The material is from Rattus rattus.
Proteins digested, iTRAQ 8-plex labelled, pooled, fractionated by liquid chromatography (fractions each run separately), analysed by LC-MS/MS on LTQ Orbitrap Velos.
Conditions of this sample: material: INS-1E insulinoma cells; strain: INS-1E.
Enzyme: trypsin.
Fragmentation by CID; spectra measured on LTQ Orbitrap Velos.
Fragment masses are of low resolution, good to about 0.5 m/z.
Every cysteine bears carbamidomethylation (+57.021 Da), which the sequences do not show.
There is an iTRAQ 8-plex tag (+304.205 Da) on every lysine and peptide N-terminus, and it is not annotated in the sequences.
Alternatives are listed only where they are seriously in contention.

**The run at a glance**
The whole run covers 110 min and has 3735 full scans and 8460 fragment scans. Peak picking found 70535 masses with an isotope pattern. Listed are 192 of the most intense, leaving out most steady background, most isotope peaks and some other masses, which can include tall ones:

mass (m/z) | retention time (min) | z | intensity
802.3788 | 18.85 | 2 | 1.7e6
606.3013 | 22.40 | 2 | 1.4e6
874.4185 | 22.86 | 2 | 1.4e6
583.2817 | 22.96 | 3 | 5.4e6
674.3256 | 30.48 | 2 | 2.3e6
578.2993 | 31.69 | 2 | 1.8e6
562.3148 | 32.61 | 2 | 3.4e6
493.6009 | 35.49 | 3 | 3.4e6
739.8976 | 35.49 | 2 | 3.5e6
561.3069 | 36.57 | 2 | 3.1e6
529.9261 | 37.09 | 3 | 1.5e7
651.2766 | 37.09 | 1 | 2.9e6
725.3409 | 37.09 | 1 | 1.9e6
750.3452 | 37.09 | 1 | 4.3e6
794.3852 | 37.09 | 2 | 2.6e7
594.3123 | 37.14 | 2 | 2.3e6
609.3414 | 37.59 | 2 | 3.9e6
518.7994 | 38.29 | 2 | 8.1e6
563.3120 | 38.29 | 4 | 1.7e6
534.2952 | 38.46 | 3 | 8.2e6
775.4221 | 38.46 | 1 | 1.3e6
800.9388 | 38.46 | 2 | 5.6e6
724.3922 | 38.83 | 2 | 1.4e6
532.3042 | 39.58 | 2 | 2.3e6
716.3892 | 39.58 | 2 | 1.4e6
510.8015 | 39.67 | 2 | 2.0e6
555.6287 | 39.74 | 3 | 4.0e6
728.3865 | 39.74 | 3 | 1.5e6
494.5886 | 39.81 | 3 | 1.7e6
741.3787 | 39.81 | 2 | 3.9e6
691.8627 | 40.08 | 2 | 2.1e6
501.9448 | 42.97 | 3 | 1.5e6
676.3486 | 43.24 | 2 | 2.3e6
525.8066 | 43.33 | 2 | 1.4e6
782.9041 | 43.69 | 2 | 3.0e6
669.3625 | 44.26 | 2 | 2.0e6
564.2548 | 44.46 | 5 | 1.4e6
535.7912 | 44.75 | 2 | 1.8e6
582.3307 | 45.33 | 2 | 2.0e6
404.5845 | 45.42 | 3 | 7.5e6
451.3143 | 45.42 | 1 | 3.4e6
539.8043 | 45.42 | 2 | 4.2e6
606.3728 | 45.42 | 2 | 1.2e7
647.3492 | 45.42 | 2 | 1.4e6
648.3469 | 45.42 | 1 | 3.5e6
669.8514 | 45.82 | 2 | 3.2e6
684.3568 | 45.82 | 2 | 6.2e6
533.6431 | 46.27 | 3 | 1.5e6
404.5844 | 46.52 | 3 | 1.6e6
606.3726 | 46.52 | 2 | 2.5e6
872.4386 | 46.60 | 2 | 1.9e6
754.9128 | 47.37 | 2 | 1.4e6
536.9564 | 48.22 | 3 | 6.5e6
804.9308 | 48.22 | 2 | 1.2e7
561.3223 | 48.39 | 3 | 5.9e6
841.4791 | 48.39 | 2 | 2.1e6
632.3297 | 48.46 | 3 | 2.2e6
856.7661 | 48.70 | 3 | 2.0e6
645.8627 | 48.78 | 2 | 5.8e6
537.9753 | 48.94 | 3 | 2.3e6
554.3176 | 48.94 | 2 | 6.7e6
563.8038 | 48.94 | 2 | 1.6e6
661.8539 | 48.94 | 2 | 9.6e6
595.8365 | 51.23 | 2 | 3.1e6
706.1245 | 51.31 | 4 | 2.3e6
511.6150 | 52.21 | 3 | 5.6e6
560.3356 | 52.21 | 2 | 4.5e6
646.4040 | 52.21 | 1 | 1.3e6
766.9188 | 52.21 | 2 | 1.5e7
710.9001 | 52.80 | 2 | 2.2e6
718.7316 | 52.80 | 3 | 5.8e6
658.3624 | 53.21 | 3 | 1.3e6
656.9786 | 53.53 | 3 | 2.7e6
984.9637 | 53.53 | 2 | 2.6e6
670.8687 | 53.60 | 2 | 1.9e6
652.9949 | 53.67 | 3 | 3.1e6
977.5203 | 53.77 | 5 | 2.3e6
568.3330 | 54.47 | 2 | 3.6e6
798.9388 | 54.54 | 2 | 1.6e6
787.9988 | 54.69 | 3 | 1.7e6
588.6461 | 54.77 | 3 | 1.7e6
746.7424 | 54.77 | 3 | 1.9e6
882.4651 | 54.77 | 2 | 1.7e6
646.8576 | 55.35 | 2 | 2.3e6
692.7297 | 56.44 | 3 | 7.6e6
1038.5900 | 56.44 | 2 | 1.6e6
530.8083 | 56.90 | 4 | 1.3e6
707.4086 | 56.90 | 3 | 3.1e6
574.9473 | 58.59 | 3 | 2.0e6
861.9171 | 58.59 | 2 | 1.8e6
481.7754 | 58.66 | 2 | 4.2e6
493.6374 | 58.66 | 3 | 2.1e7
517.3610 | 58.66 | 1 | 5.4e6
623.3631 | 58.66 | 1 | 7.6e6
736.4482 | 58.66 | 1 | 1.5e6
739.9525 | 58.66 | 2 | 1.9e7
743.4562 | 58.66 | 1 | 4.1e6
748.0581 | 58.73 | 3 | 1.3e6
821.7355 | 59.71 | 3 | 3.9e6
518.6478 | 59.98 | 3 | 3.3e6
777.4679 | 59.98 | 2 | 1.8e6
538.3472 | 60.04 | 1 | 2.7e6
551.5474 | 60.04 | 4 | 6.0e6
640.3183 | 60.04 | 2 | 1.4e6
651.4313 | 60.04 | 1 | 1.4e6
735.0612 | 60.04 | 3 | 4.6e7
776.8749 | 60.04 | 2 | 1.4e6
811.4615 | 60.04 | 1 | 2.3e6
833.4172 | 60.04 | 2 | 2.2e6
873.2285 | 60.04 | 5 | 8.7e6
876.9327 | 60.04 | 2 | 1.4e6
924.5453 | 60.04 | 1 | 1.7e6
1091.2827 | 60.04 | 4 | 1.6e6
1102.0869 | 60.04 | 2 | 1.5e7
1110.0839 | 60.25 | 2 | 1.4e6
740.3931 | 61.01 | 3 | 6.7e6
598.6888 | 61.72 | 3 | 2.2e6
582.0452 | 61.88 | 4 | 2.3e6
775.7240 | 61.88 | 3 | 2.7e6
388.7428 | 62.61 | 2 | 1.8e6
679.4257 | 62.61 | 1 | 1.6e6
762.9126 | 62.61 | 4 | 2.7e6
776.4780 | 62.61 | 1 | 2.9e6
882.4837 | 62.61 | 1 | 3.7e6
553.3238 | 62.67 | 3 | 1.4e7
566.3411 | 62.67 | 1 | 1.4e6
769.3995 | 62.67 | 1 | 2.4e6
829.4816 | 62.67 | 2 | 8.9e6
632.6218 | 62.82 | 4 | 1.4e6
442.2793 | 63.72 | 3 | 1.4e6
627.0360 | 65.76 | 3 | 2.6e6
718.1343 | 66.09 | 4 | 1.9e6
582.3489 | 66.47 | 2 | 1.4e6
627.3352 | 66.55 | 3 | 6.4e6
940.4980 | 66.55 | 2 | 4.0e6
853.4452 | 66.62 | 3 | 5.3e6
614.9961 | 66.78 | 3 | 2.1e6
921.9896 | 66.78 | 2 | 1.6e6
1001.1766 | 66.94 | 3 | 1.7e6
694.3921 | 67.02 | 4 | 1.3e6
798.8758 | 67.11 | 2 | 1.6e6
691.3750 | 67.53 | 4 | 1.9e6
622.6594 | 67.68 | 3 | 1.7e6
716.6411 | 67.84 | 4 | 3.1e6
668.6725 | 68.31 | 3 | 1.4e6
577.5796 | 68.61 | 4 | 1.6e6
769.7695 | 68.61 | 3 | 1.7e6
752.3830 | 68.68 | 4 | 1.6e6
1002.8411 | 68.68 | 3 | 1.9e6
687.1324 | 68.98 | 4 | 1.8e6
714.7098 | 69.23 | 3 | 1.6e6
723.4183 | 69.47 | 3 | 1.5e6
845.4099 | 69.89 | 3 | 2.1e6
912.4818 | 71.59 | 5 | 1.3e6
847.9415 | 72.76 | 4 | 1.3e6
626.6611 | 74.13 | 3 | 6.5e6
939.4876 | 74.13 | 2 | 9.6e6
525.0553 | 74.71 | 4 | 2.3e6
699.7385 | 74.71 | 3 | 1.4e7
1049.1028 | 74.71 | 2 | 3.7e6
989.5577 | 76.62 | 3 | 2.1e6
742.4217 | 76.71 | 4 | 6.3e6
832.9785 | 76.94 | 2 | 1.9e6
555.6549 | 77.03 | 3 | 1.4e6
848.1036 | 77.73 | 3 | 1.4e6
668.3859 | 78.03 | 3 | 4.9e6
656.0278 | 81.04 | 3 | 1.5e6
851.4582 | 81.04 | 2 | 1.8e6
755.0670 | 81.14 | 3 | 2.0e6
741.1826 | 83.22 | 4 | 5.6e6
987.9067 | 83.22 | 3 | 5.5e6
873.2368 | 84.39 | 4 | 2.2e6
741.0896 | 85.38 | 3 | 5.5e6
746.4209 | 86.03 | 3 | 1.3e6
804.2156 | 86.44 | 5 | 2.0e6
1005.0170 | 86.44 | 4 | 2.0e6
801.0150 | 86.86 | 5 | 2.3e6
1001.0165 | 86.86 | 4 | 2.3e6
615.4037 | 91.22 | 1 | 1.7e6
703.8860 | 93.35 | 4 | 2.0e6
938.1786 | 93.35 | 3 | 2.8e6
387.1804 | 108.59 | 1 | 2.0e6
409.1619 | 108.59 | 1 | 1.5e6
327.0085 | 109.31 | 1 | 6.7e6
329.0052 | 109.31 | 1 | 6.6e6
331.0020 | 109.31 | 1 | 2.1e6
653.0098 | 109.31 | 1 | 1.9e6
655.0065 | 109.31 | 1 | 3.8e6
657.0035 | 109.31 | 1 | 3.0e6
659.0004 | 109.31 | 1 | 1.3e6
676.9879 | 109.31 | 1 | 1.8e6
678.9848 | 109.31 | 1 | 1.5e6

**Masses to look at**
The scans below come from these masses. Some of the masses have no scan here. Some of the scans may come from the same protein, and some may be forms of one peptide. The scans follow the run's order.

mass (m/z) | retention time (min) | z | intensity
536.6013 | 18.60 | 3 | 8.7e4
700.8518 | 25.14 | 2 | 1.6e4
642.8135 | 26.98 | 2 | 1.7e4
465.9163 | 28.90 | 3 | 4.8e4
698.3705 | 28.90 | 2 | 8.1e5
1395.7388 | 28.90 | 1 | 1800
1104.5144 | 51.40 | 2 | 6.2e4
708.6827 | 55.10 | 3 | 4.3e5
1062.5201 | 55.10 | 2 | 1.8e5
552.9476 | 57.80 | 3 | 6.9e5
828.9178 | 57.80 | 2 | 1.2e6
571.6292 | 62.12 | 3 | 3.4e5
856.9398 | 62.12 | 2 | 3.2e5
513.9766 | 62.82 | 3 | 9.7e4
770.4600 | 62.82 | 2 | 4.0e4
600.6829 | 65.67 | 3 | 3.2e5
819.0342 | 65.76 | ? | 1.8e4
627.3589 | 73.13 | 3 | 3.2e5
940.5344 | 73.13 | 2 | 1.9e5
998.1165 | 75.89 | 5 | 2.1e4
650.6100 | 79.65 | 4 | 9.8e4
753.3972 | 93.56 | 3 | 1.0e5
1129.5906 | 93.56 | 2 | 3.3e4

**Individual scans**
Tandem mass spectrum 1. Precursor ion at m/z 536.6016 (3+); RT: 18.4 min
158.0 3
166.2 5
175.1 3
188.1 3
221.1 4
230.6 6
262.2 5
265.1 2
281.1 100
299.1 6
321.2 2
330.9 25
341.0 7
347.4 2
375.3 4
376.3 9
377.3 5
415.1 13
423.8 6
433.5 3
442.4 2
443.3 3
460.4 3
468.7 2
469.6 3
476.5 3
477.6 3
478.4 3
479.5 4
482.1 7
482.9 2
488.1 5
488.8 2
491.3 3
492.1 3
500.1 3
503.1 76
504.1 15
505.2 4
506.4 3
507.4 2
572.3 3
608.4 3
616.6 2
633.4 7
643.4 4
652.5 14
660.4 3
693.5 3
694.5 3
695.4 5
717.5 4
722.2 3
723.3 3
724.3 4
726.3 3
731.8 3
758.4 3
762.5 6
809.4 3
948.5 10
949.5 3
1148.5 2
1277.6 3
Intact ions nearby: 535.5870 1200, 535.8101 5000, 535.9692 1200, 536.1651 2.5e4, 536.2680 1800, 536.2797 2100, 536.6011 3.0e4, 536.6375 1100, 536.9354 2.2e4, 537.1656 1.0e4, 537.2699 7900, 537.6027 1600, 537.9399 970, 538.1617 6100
Putative peptide: AQEEADAEERR (99%)
Interpreted peaks: {"y1 +R": 175.1, "y2^2 +R": 166.2, "y3 +E": 460.4, "y5 +AE": 660.4, "y5^2": 330.9, "y7^2 +AD": 423.8, "b1 +A": 376.3, "b3 +QE": 633.4, "b4 +E": 762.5, "b6 +AD": 948.5, "b8 +AE": 1148.5, "b9 +E": 1277.6, "b10^2 +R": 717.5, "y3-18": 442.4, "y3-17": 443.3, "y4-17": 572.3, "y7-17^2 or y7-18^2": 415.1, "b6+i": 949.5}

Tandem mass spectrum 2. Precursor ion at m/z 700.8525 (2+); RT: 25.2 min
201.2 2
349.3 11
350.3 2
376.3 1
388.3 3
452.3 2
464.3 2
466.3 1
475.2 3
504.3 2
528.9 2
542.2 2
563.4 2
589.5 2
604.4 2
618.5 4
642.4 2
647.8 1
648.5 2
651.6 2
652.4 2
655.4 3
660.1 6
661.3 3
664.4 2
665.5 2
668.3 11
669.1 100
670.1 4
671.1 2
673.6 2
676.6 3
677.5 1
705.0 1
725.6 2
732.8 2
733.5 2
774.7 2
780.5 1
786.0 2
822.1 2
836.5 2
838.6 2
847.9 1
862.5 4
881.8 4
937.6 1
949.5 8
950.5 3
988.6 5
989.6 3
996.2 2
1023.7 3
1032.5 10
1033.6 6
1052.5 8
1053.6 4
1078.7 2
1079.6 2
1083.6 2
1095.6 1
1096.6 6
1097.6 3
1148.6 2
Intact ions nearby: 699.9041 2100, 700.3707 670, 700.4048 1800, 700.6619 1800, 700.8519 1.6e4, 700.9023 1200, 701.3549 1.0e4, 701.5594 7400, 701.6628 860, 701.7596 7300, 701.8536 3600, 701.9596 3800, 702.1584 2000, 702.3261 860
Putative peptide: M[Oxidation]SGEIVDSSR (90%)
Interpreted peaks: {"y3 +SSR": 349.3, "y6 +IVD": 676.6, "y8 +GE": 862.5, "y9 +S": 949.5, "b6": 937.6, "b7 +D": 1052.5, "y3+i": 350.3, "y6+i": 677.5, "y9+i": 950.5, "b7+i": 1053.6}

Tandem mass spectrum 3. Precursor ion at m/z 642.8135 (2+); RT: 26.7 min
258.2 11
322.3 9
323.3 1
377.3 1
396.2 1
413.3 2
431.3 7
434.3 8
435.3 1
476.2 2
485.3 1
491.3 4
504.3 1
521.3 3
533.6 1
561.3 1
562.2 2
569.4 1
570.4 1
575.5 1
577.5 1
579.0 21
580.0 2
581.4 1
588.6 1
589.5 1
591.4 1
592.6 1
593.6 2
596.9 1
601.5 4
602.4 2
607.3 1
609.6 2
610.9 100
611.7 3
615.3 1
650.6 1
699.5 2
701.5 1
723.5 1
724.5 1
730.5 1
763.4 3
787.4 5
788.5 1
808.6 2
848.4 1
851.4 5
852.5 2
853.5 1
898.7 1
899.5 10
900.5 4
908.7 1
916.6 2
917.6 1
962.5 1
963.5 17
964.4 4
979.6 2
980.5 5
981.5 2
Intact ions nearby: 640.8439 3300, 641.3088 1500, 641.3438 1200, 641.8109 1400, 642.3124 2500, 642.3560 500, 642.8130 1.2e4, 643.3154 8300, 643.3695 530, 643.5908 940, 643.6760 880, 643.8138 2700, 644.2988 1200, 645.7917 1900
Putative peptide: EGPLM[Oxidation]DM[Oxidation]R (70%)
Interpreted peaks: {"y2 +M[Oxidation]R": 322.3, "y7": 851.4, "b1 +E": 434.3, "b2 +G": 491.3, "b6": 963.5, "b1+i": 435.3, "y7+i": 852.5, "b6+i": 964.4}

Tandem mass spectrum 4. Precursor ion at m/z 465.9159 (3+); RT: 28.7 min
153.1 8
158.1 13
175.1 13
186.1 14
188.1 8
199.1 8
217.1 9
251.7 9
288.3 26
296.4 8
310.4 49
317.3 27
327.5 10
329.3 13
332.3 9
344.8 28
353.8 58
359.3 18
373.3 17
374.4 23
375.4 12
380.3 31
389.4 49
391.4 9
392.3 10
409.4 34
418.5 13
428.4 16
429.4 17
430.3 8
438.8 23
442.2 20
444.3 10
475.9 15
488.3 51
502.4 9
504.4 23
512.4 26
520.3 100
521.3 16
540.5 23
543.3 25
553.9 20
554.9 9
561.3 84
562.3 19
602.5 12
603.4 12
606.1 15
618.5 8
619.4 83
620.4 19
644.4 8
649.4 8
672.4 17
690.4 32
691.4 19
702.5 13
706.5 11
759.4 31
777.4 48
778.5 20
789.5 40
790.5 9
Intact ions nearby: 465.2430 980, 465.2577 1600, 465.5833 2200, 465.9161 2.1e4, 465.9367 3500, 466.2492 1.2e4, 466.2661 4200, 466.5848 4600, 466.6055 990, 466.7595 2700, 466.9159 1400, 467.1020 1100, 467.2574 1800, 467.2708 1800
Putative peptide: SQVSEDGTLR (99%)
Interpreted peaks: {"y1 +R": 175.1, "y2 +L": 288.3, "y5 +DGT": 561.3, "y6 +E": 690.4, "y7 +S": 777.4, "y8^2 +V": 438.8, "b1 +S": 392.3, "b2 +Q": 520.3, "b3 +V": 619.4, "b4 +S": 706.5, "b5^2 +E": 418.5, "b6^2 +D": 475.9, "b7^2 +G": 504.4, "y1-17": 158.1, "b5-18^2": 409.4, "y7^2 or y3": 389.4, "b2+i": 521.3, "y5+i": 562.3, "b3+i": 620.4, "y6+i": 691.4, "y7+i": 778.5}

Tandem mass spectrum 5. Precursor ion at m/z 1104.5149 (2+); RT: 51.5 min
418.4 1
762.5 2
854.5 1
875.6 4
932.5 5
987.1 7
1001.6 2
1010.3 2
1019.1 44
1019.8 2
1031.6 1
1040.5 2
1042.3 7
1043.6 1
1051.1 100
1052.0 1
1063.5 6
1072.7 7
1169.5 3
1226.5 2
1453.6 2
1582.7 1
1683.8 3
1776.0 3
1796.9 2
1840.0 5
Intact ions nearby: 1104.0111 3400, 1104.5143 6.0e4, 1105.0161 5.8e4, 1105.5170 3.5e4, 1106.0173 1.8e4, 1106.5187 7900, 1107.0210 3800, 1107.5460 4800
Putative peptide: unidentified

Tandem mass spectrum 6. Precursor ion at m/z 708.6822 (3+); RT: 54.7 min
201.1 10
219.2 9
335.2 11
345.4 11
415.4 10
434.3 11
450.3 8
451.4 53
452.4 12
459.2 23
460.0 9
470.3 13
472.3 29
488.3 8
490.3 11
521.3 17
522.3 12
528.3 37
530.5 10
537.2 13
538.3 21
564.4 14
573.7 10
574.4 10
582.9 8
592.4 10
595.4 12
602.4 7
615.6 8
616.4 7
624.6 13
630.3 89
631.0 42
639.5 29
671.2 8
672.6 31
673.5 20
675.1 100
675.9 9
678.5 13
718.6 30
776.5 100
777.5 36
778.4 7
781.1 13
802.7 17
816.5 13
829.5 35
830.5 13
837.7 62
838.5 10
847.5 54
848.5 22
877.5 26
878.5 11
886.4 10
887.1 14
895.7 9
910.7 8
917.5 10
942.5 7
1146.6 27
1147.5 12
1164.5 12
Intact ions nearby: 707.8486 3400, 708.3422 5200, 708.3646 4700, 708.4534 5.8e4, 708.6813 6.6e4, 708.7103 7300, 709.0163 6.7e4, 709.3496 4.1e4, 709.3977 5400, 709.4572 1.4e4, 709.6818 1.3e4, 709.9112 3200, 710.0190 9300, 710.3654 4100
Putative peptide: PEVADTCSLASPASVCR (99%)
Interpreted peaks: {"y2 +CR": 335.2, "y3 +V": 434.3, "y4 +S": 521.3, "y5 +A": 592.4, "y6^2 +P": 345.4, "y7 +S": 776.5, "y8 +A": 847.5, "b3 +PEV": 630.3, "b5 +AD": 816.5, "b6 +T": 917.5, "b8 +CS": 1164.5, "b8^2": 582.9, "b9^2 +L": 639.5, "b10^2 +A": 675.1, "b11^2 +S": 718.6, "b13^2 +PA": 802.7, "b15^2 +SV": 895.7, "y9-18": 942.5, "b8-18": 1146.6, "b15-18^2": 886.4, "a3": 602.4, "y7+i": 777.5, "y8+i": 848.5, "b8-18+i": 1147.5}

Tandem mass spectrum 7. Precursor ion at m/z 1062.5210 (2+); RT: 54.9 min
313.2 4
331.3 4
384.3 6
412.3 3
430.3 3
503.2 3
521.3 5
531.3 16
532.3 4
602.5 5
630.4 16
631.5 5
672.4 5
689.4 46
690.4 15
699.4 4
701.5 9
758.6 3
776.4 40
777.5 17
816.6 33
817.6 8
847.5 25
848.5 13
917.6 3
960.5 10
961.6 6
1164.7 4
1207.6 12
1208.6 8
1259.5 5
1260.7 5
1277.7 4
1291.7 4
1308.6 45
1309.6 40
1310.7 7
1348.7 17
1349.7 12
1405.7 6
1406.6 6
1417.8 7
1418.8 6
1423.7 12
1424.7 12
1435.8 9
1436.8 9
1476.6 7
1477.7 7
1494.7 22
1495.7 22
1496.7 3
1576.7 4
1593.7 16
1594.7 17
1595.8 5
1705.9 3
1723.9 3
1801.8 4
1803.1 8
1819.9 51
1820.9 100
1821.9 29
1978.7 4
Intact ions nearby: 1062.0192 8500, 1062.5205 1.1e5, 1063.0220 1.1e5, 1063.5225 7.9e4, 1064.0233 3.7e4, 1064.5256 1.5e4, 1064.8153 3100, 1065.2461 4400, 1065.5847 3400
The same neutral mass as scan 6, in a different charge state and at about the same time. Recurring here: that scan's b3, b5, b6, b8, y4, y7 and y8.
Putative peptide: PEVADTCSLASPASVCR (99%)
Interpreted peaks: {"y4": 521.3, "y6 +PA": 689.4, "y7 +S": 776.4, "y8 +A": 847.5, "y9 +L": 960.5, "y11 +CS": 1207.6, "y12 +T": 1308.6, "y13 +D": 1423.7, "y14 +A": 1494.7, "y15 +V": 1593.7, "b2 +PE": 531.3, "b3 +V": 630.4, "b4 +A": 701.5, "b5 +D": 816.6, "b6 +T": 917.6, "b8 +CS": 1164.7, "b9 +L": 1277.7, "b10 +A": 1348.7, "b11 +S": 1435.8, "y6-17": 672.4, "y12-17": 1291.7, "y13-18": 1405.7, "y13-17": 1406.6, "y14-18": 1476.6, "y14-17": 1477.7, "y15-17": 1576.7, "y16-17": 1705.9, "b9-18": 1259.5, "b11-18": 1417.8, "a3": 602.5, "b2+i": 532.3, "b3+i": 631.5, "y6+i": 690.4, "y7+i": 777.5, "b5+i": 817.6, "y8+i": 848.5, "y9+i": 961.6, "y11+i": 1208.6, "y12+i": 1309.6, "b10+i": 1349.7, "b11-18+i": 1418.8, "y13+i": 1424.7, "b11+i": 1436.8, "y14+i": 1495.7, "y15+i": 1594.7}

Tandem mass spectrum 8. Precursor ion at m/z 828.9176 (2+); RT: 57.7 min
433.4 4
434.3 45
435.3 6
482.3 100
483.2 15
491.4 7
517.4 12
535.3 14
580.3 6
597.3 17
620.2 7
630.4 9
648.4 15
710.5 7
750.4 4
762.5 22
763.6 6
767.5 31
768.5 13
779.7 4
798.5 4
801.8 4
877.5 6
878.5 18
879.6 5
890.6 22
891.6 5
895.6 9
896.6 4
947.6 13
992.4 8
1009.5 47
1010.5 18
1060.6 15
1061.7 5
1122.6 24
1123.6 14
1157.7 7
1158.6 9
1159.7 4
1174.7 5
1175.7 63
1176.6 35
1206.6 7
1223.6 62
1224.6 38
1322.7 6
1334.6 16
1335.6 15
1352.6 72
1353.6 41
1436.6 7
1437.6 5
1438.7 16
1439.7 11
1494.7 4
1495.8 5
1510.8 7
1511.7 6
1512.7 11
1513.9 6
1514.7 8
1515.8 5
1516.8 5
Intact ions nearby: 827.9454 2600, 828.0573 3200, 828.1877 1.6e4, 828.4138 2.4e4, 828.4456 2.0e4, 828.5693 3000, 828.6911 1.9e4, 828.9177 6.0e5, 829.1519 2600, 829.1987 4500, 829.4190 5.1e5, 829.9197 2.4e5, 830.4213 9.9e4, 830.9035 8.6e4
Putative peptide: ETLNQGLDFCR (99%)
Interpreted peaks: {"y3 +FCR": 482.3, "y4 +D": 597.3, "y5 +L": 710.5, "y6 +G": 767.5, "y7 +Q": 895.6, "y8 +N": 1009.5, "y9 +L": 1122.6, "y10 +T": 1223.6, "b1 +E": 434.3, "b2 +T": 535.3, "b3 +L": 648.4, "b4 +N": 762.5, "b5 +Q": 890.6, "b6 +G": 947.6, "b7 +L": 1060.6, "b8 +D": 1175.7, "b9 +F": 1322.7, "y4-17": 580.3, "y6-17": 750.4, "y7-18": 877.5, "y7-17": 878.5, "y8-17": 992.4, "y10-17": 1206.6, "b2-18": 517.4, "b3-18": 630.4, "b8-18": 1157.7, "b8-17": 1158.6, "b1+i": 435.3, "y3+i": 483.2, "b4+i": 763.6, "y6+i": 768.5, "y7-17+i": 879.6, "b5+i": 891.6, "y7+i": 896.6, "y8+i": 1010.5, "b7+i": 1061.7, "y9+i": 1123.6, "b8-17+i": 1159.7, "b8+i": 1176.6, "y10+i": 1224.6}

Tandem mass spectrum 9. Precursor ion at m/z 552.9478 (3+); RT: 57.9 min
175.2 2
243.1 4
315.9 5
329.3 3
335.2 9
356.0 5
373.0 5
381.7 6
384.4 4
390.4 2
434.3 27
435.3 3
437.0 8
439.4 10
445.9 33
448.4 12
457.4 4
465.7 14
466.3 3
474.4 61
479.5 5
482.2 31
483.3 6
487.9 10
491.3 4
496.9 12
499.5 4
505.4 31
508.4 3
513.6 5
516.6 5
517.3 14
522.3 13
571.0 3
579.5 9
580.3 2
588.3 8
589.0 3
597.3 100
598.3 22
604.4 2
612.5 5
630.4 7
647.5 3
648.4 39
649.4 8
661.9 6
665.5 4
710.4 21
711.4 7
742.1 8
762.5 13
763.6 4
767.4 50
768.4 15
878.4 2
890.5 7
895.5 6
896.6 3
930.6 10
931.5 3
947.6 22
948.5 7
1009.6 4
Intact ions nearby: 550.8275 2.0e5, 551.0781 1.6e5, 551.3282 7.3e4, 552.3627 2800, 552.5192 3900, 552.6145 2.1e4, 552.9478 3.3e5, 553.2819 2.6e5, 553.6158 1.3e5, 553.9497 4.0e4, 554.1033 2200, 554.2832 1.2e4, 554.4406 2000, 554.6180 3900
The same neutral mass as scan 8, in a different charge state and at about the same time. The peaks in common include scan 8's b5, b6, y3, y4, y5, y6, y7 and y8.
Putative peptide: ETLNQGLDFCR (99%)
Interpreted peaks: {"y1 +R": 175.2, "y2 +C": 335.2, "y3 +F": 482.2, "y4 +D": 597.3, "y5 +L": 710.4, "y6 +G": 767.4, "y6^2": 384.4, "y7 +Q": 895.5, "y7^2": 448.4, "y8 +N": 1009.6, "y8^2": 505.4, "y10^2 +TL": 612.5, "b1 +E": 434.3, "b3 +TL": 648.4, "b4 +N": 762.5, "b5 +Q": 890.5, "b5^2": 445.9, "b6 +G": 947.6, "b6^2": 474.4, "b9^2 +LDF": 661.9, "b10^2 +C": 742.1, "y7-17": 878.4, "y7-18^2": 439.4, "b2-18": 517.3, "b5-18^2": 437.0, "b6-17": 930.6, "b8-18^2": 579.5, "b1+i": 435.3, "y3+i": 483.3, "y4+i": 598.3, "b3+i": 649.4, "y5+i": 711.4, "b4+i": 763.6, "y6+i": 768.4, "y7+i": 896.6, "b6-17+i": 931.5, "b6+i": 948.5}

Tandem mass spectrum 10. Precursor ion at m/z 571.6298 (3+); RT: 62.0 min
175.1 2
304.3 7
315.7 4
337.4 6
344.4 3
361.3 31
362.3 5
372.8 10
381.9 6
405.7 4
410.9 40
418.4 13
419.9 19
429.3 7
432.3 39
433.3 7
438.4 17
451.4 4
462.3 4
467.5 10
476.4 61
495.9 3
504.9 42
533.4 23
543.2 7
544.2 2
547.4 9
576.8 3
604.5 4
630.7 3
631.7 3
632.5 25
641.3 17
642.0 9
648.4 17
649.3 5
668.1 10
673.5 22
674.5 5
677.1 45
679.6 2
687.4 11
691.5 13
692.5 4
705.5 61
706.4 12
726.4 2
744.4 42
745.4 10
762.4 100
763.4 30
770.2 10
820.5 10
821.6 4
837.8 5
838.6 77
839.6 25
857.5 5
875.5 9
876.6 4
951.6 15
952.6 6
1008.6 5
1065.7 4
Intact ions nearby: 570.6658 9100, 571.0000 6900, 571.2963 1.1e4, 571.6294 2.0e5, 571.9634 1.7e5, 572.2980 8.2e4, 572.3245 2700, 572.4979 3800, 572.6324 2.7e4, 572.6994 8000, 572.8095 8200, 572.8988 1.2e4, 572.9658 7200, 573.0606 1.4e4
Putative peptide: LEGSFLGGSEAGER (99%)
Interpreted peaks: {"y1 +R": 175.1, "y2 +E": 304.3, "y3 +G": 361.3, "y4 +A": 432.3, "y6 +SE": 648.4, "y8 +GG": 762.4, "y8^2": 381.9, "y9 +L": 875.5, "y9^2": 438.4, "b1 +L": 418.4, "b2 +E": 547.4, "b3 +G": 604.5, "b4 +S": 691.5, "b5 +F": 838.6, "b5^2": 419.9, "b6 +L": 951.6, "b6^2": 476.4, "b7 +G": 1008.6, "b7^2": 504.9, "b8 +G": 1065.7, "b8^2": 533.4, "b9^2 +S": 576.8, "b10^2 +E": 641.3, "b11^2 +A": 677.1, "b13^2 +GE": 770.2, "y7-18": 687.4, "y8-18^2": 372.8, "y9-18": 857.5, "y9-18^2": 429.3, "b4-18": 673.5, "b5-18": 820.5, "b7-18^2": 495.9, "b10-18^2": 632.5, "b11-18^2": 668.1, "b12^2 or y7": 705.5, "y3+i": 362.3, "y4+i": 433.3, "y6+i": 649.3, "b4-18+i": 674.5, "b4+i": 692.5, "y8+i": 763.4, "b5-18+i": 821.6, "b5+i": 839.6, "y9+i": 876.6, "b6+i": 952.6}

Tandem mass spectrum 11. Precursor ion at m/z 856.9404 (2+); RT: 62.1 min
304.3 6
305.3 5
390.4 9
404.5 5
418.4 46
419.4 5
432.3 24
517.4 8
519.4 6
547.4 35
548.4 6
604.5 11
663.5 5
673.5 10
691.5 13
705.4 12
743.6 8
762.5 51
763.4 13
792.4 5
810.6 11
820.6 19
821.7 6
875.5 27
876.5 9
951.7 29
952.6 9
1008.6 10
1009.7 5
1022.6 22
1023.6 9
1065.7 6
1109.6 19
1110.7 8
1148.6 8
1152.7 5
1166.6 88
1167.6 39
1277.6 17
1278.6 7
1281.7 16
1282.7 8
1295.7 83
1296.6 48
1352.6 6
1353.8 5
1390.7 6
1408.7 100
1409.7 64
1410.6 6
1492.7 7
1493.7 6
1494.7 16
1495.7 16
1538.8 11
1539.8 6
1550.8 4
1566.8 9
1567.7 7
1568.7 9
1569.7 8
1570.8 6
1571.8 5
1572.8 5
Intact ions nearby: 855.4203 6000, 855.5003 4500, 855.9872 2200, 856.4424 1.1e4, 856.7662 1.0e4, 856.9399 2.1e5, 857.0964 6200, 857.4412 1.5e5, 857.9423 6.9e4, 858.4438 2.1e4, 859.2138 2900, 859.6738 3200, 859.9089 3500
Same neutral mass as scan 10, at another charge and at about the same time. Shared peaks include that scan's b4, b6, b7, b8, y2, y4, y8 and y9.
Putative peptide: LEGSFLGGSEAGER (99%)
Interpreted peaks: {"y2 +ER": 304.3, "y4 +AG": 432.3, "y7 +GSE": 705.4, "y8 +G": 762.5, "y9 +L": 875.5, "y10 +F": 1022.6, "y11 +S": 1109.6, "y12 +G": 1166.6, "y13 +E": 1295.7, "b1 +L": 418.4, "b2 +E": 547.4, "b3 +G": 604.5, "b4 +S": 691.5, "b6 +FL": 951.7, "b7 +G": 1008.6, "b8 +G": 1065.7, "b9 +S": 1152.7, "b10 +E": 1281.7, "b11 +A": 1352.6, "b13 +GE": 1538.8, "y12-18": 1148.6, "y13-18": 1277.6, "b4-18": 673.5, "b5-18": 820.6, "a1": 390.4, "a2": 519.4, "a4": 663.5, "a5": 810.6, "b1+i": 419.4, "b2+i": 548.4, "y8+i": 763.4, "b5-18+i": 821.7, "y9+i": 876.5, "b6+i": 952.6, "b7+i": 1009.7, "y10+i": 1023.6, "y11+i": 1110.7, "y12+i": 1167.6, "b10+i": 1282.7, "y13+i": 1296.6, "b11+i": 1353.8, "b13+i": 1539.8}

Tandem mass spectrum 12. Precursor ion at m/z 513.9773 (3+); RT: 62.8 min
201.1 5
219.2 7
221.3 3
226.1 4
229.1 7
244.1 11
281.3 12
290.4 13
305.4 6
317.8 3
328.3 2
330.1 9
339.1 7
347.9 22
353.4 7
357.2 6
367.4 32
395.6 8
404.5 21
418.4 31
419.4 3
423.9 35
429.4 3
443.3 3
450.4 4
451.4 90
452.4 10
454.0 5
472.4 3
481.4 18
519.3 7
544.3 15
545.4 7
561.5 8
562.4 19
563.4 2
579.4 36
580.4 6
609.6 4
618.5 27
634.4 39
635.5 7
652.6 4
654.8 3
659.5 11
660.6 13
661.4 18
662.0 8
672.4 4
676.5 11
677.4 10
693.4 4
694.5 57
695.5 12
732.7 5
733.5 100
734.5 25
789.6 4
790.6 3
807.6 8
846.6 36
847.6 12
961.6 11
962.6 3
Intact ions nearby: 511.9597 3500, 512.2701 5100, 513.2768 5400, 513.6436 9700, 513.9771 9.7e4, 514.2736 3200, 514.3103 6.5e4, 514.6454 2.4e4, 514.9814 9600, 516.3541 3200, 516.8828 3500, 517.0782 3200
Putative peptide: ITDVLDQK (99%)
Interpreted peaks: {"y1 +K": 451.4, "y2 +Q": 579.4, "y2^2": 290.4, "y3 +D": 694.5, "y3^2": 347.9, "y4 +L": 807.6, "y4^2": 404.5, "y5^2 +V": 454.0, "b1 +I": 418.4, "b2 +T": 519.3, "b3 +D": 634.4, "b4 +V": 733.5, "b4^2": 367.4, "b5 +L": 846.6, "b5^2": 423.9, "b6 +D": 961.6, "b6^2": 481.4, "y3-18": 676.5, "b6-18^2": 472.4, "b1+i": 419.4, "y1+i": 452.4, "y2+i": 580.4, "b3+i": 635.5, "y3+i": 695.5, "b4+i": 734.5, "b5+i": 847.6, "b6+i": 962.6}

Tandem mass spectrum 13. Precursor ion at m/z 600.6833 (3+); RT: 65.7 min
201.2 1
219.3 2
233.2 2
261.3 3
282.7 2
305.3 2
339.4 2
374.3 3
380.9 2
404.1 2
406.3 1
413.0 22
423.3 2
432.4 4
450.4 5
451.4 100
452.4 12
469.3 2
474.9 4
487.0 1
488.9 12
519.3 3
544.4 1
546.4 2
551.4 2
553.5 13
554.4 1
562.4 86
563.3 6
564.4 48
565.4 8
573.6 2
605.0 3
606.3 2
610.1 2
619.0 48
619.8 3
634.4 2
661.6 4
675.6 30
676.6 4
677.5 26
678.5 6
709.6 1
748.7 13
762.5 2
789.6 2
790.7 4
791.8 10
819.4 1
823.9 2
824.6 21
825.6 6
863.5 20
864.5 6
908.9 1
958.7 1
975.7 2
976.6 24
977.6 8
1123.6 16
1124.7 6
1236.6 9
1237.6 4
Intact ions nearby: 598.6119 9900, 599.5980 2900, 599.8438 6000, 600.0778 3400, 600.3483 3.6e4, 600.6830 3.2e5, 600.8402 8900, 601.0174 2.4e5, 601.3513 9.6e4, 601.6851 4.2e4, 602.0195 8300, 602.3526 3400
Putative peptide: TLN[Deamidated]NDIM[Oxidation]LIK (80%); TLNN[Deamidated]DIM[Oxidation]LIK (15%)
Interpreted peaks under the best match: {"y1 +K": 451.4, "y2 +I": 564.4, "y2^2": 282.7, "y3 +L": 677.5, "y4 +M[Oxidation]": 824.6, "y4^2": 413.0, "y5^2 +I": 469.3, "b1 +T": 406.3, "b2 +L": 519.3, "b3 +N[Deamidated]": 634.4, "b4 +N": 748.7, "b5 +D": 863.5, "b5^2": 432.4, "b6 +I": 976.6, "b6^2": 488.9, "b7 +M[Oxidation]": 1123.6, "b7^2": 562.4, "b8 +L": 1236.6, "b8^2": 619.0, "b9^2 +I": 675.6, "b7-18^2": 553.5, "b8-18^2": 610.1, "y1+i": 452.4, "y2+i": 565.4, "y3+i": 678.5, "y4+i": 825.6, "b5+i": 864.5, "b6+i": 977.6, "b7+i": 1124.7, "b8+i": 1237.6}

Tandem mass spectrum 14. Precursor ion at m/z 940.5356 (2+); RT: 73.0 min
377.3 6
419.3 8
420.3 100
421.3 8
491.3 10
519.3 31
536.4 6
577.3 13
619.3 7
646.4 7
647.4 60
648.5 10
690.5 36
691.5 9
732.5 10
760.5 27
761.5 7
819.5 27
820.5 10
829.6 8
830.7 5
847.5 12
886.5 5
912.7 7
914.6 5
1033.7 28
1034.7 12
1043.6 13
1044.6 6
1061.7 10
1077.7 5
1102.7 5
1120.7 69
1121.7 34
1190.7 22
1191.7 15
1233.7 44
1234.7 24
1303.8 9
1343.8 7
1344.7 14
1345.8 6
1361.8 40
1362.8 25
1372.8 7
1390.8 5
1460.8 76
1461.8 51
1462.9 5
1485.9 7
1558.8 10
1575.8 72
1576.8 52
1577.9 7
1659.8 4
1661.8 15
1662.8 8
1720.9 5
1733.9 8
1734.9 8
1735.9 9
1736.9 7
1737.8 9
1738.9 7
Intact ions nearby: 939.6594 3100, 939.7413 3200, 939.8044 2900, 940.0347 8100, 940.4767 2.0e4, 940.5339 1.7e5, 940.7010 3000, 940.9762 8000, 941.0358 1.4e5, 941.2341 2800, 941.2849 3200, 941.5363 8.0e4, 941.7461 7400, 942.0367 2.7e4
Putative peptide: DVQLSTIELSITTR (99%)
Interpreted peaks: {"y3 +TTR": 377.3, "y5 +SI": 577.3, "y6 +L": 690.5, "y7 +E": 819.5, "y9 +TI": 1033.7, "y10 +S": 1120.7, "y11 +L": 1233.7, "y12 +Q": 1361.8, "y13 +V": 1460.8, "b1 +D": 420.3, "b2 +V": 519.3, "b3 +Q": 647.4, "b4 +L": 760.5, "b5 +S": 847.5, "b7 +TI": 1061.7, "b8 +E": 1190.7, "b9 +L": 1303.8, "b10 +S": 1390.8, "y8-18": 914.6, "y10-18": 1102.7, "y12-18": 1343.8, "y12-17": 1344.7, "b5-18": 829.6, "b7-18": 1043.6, "b10-18": 1372.8, "b11-18": 1485.9, "a2": 491.3, "a3": 619.3, "a4": 732.5, "b1+i": 421.3, "b3+i": 648.5, "y6+i": 691.5, "b4+i": 761.5, "y7+i": 820.5, "b5-18+i": 830.7, "y9+i": 1034.7, "y10+i": 1121.7, "b8+i": 1191.7, "y11+i": 1234.7, "y12-17+i": 1345.8, "y12+i": 1362.8, "y13+i": 1461.8}

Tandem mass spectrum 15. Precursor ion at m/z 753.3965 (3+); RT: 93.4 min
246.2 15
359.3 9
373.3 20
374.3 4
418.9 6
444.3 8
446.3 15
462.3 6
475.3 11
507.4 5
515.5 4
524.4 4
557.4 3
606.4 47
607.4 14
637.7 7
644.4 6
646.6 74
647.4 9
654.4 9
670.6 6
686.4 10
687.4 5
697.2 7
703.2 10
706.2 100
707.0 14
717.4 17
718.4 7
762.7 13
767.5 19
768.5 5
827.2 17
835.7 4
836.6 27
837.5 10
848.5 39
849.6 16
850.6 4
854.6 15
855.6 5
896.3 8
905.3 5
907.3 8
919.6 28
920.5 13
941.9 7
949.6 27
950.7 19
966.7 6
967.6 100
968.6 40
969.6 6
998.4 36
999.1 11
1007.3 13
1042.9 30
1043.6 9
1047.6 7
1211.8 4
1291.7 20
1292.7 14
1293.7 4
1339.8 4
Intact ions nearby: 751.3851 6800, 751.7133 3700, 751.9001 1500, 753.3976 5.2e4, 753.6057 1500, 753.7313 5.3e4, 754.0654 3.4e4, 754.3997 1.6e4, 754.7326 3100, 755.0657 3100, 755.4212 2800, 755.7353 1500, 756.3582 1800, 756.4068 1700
Putative peptide: SDFLSLPFQAIECSLAR (99%)
Interpreted peaks: {"y2 +AR": 246.2, "y3 +L": 359.3, "y4 +S": 446.3, "y5 +C": 606.4, "y7 +IE": 848.5, "y8 +A": 919.6, "y9 +Q": 1047.6, "y9^2": 524.4, "y11 +PF": 1291.7, "y11^2": 646.6, "y12^2 +L": 703.2, "b2 +SD": 507.4, "b3 +F": 654.4, "b4 +L": 767.5, "b5 +S": 854.6, "b6 +L": 967.6, "b8 +PF": 1211.8, "b9 +Q": 1339.8, "b9^2": 670.6, "b10^2 +A": 706.2, "b11^2 +I": 762.7, "b12^2 +E": 827.2, "b13^2 +C": 907.3, "b15^2 +SL": 1007.3, "b16^2 +A": 1042.9, "y6-18": 717.4, "y9-18^2": 515.5, "b5-18": 836.6, "b6-18": 949.6, "b10-18^2": 697.2, "b15-18^2": 998.4, "y5+i": 607.4, "b4+i": 768.5, "b5-18+i": 837.5, "y7+i": 849.6, "b5+i": 855.6, "y8+i": 920.5, "b6+i": 968.6, "y11+i": 1292.7}

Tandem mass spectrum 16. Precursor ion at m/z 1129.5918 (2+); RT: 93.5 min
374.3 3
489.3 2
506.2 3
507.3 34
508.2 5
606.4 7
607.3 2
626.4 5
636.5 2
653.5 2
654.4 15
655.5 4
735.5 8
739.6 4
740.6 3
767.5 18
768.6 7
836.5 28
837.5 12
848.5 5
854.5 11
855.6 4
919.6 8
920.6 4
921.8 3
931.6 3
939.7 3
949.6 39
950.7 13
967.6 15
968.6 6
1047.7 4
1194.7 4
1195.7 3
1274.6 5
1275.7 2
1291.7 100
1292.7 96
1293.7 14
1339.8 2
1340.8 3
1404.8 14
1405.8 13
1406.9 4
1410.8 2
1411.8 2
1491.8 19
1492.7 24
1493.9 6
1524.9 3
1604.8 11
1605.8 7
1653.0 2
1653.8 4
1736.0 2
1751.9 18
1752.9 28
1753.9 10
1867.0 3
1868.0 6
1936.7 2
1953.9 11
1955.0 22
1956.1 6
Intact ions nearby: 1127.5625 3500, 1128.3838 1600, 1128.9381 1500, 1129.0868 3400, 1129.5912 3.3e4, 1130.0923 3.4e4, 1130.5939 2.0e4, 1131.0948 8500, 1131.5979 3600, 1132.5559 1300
Same neutral mass as scan 15, in a different charge state and at about the same time. Recurring here: scan 15's b4, b5, b6, b9, y5, y7, y8 and y11.
Putative peptide: SDFLSLPFQAIECSLAR (99%)
Interpreted peaks: {"y5": 606.4, "y6 +E": 735.5, "y7 +I": 848.5, "y8 +A": 919.6, "y11 +PFQ": 1291.7, "y12 +L": 1404.8, "y13 +S": 1491.8, "y14 +L": 1604.8, "y15 +F": 1751.9, "y16 +D": 1867.0, "b2 +SD": 507.3, "b3 +F": 654.4, "b4 +L": 767.5, "b5 +S": 854.5, "b6 +L": 967.6, "b9 +PFQ": 1339.8, "b10 +A": 1410.8, "b12 +IE": 1653.0, "y11-17": 1274.6, "b2-18": 489.3, "b5-18": 836.5, "b6-18": 949.6, "a3": 626.4, "a4": 739.6, "a6": 939.7, "b2+i": 508.2, "y5+i": 607.3, "b3+i": 655.5, "b4+i": 768.6, "b5-18+i": 837.5, "b5+i": 855.6, "y8+i": 920.6, "b6-18+i": 950.7, "b6+i": 968.6, "y11-17+i": 1275.7, "y11+i": 1292.7, "y12+i": 1405.8, "b10+i": 1411.8, "y14+i": 1605.8}

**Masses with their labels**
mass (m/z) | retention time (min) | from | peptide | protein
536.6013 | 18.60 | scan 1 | AQEEADAEERR | Vgf
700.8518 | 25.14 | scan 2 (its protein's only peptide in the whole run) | M[Oxidation]SGEIVDSSR | Mki67 (rests on one peptide)
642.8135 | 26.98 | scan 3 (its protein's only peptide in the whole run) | EGPLM[Oxidation]DM[Oxidation]R (uncertain) | Wdr55, if the peptide is right (rests on one peptide)
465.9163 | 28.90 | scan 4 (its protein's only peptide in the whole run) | SQVSEDGTLR | Hid1 (rests on one peptide)
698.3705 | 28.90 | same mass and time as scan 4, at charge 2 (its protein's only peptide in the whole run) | SQVSEDGTLR | Hid1 (rests on one peptide)
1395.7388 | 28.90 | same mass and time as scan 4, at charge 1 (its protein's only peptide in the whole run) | SQVSEDGTLR | Hid1 (rests on one peptide)
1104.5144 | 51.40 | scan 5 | unknown | -
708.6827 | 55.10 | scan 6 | PEVADTCSLASPASVCR | Lta4h
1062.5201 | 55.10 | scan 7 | PEVADTCSLASPASVCR | Lta4h
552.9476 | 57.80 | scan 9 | ETLNQGLDFCR | Lss
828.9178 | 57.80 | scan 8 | ETLNQGLDFCR | Lss
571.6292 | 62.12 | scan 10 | LEGSFLGGSEAGER | Vgf
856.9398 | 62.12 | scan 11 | LEGSFLGGSEAGER | Vgf
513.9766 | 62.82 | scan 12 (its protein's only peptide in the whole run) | ITDVLDQK | Rufy1 (rests on one peptide)
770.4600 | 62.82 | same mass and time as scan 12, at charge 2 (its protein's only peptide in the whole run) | ITDVLDQK | Rufy1 (rests on one peptide)
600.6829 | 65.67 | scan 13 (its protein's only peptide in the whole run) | TLN[Deamidated]NDIM[Oxidation]LIK (site uncertain) | PRSS1 of Bos taurus (or a close relative), a contaminant (rests on one peptide)
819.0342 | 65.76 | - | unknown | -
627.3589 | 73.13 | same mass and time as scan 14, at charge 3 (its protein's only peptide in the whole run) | DVQLSTIELSITTR | Agk (rests on one peptide)
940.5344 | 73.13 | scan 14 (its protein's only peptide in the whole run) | DVQLSTIELSITTR | Agk (rests on one peptide)
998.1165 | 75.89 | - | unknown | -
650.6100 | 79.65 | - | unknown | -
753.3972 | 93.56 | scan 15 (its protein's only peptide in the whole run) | SDFLSLPFQAIECSLAR | Tdrkh (rests on one peptide)
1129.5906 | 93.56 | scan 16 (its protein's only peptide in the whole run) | SDFLSLPFQAIECSLAR | Tdrkh (rests on one peptide)

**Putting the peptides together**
- Scans 1, 10 and 11: 2 peptides of Neurosecretory protein VGF (Vgf, P20156, Rattus norvegicus). These scans cover residues 285-298 and 588-598 of its 617 residues.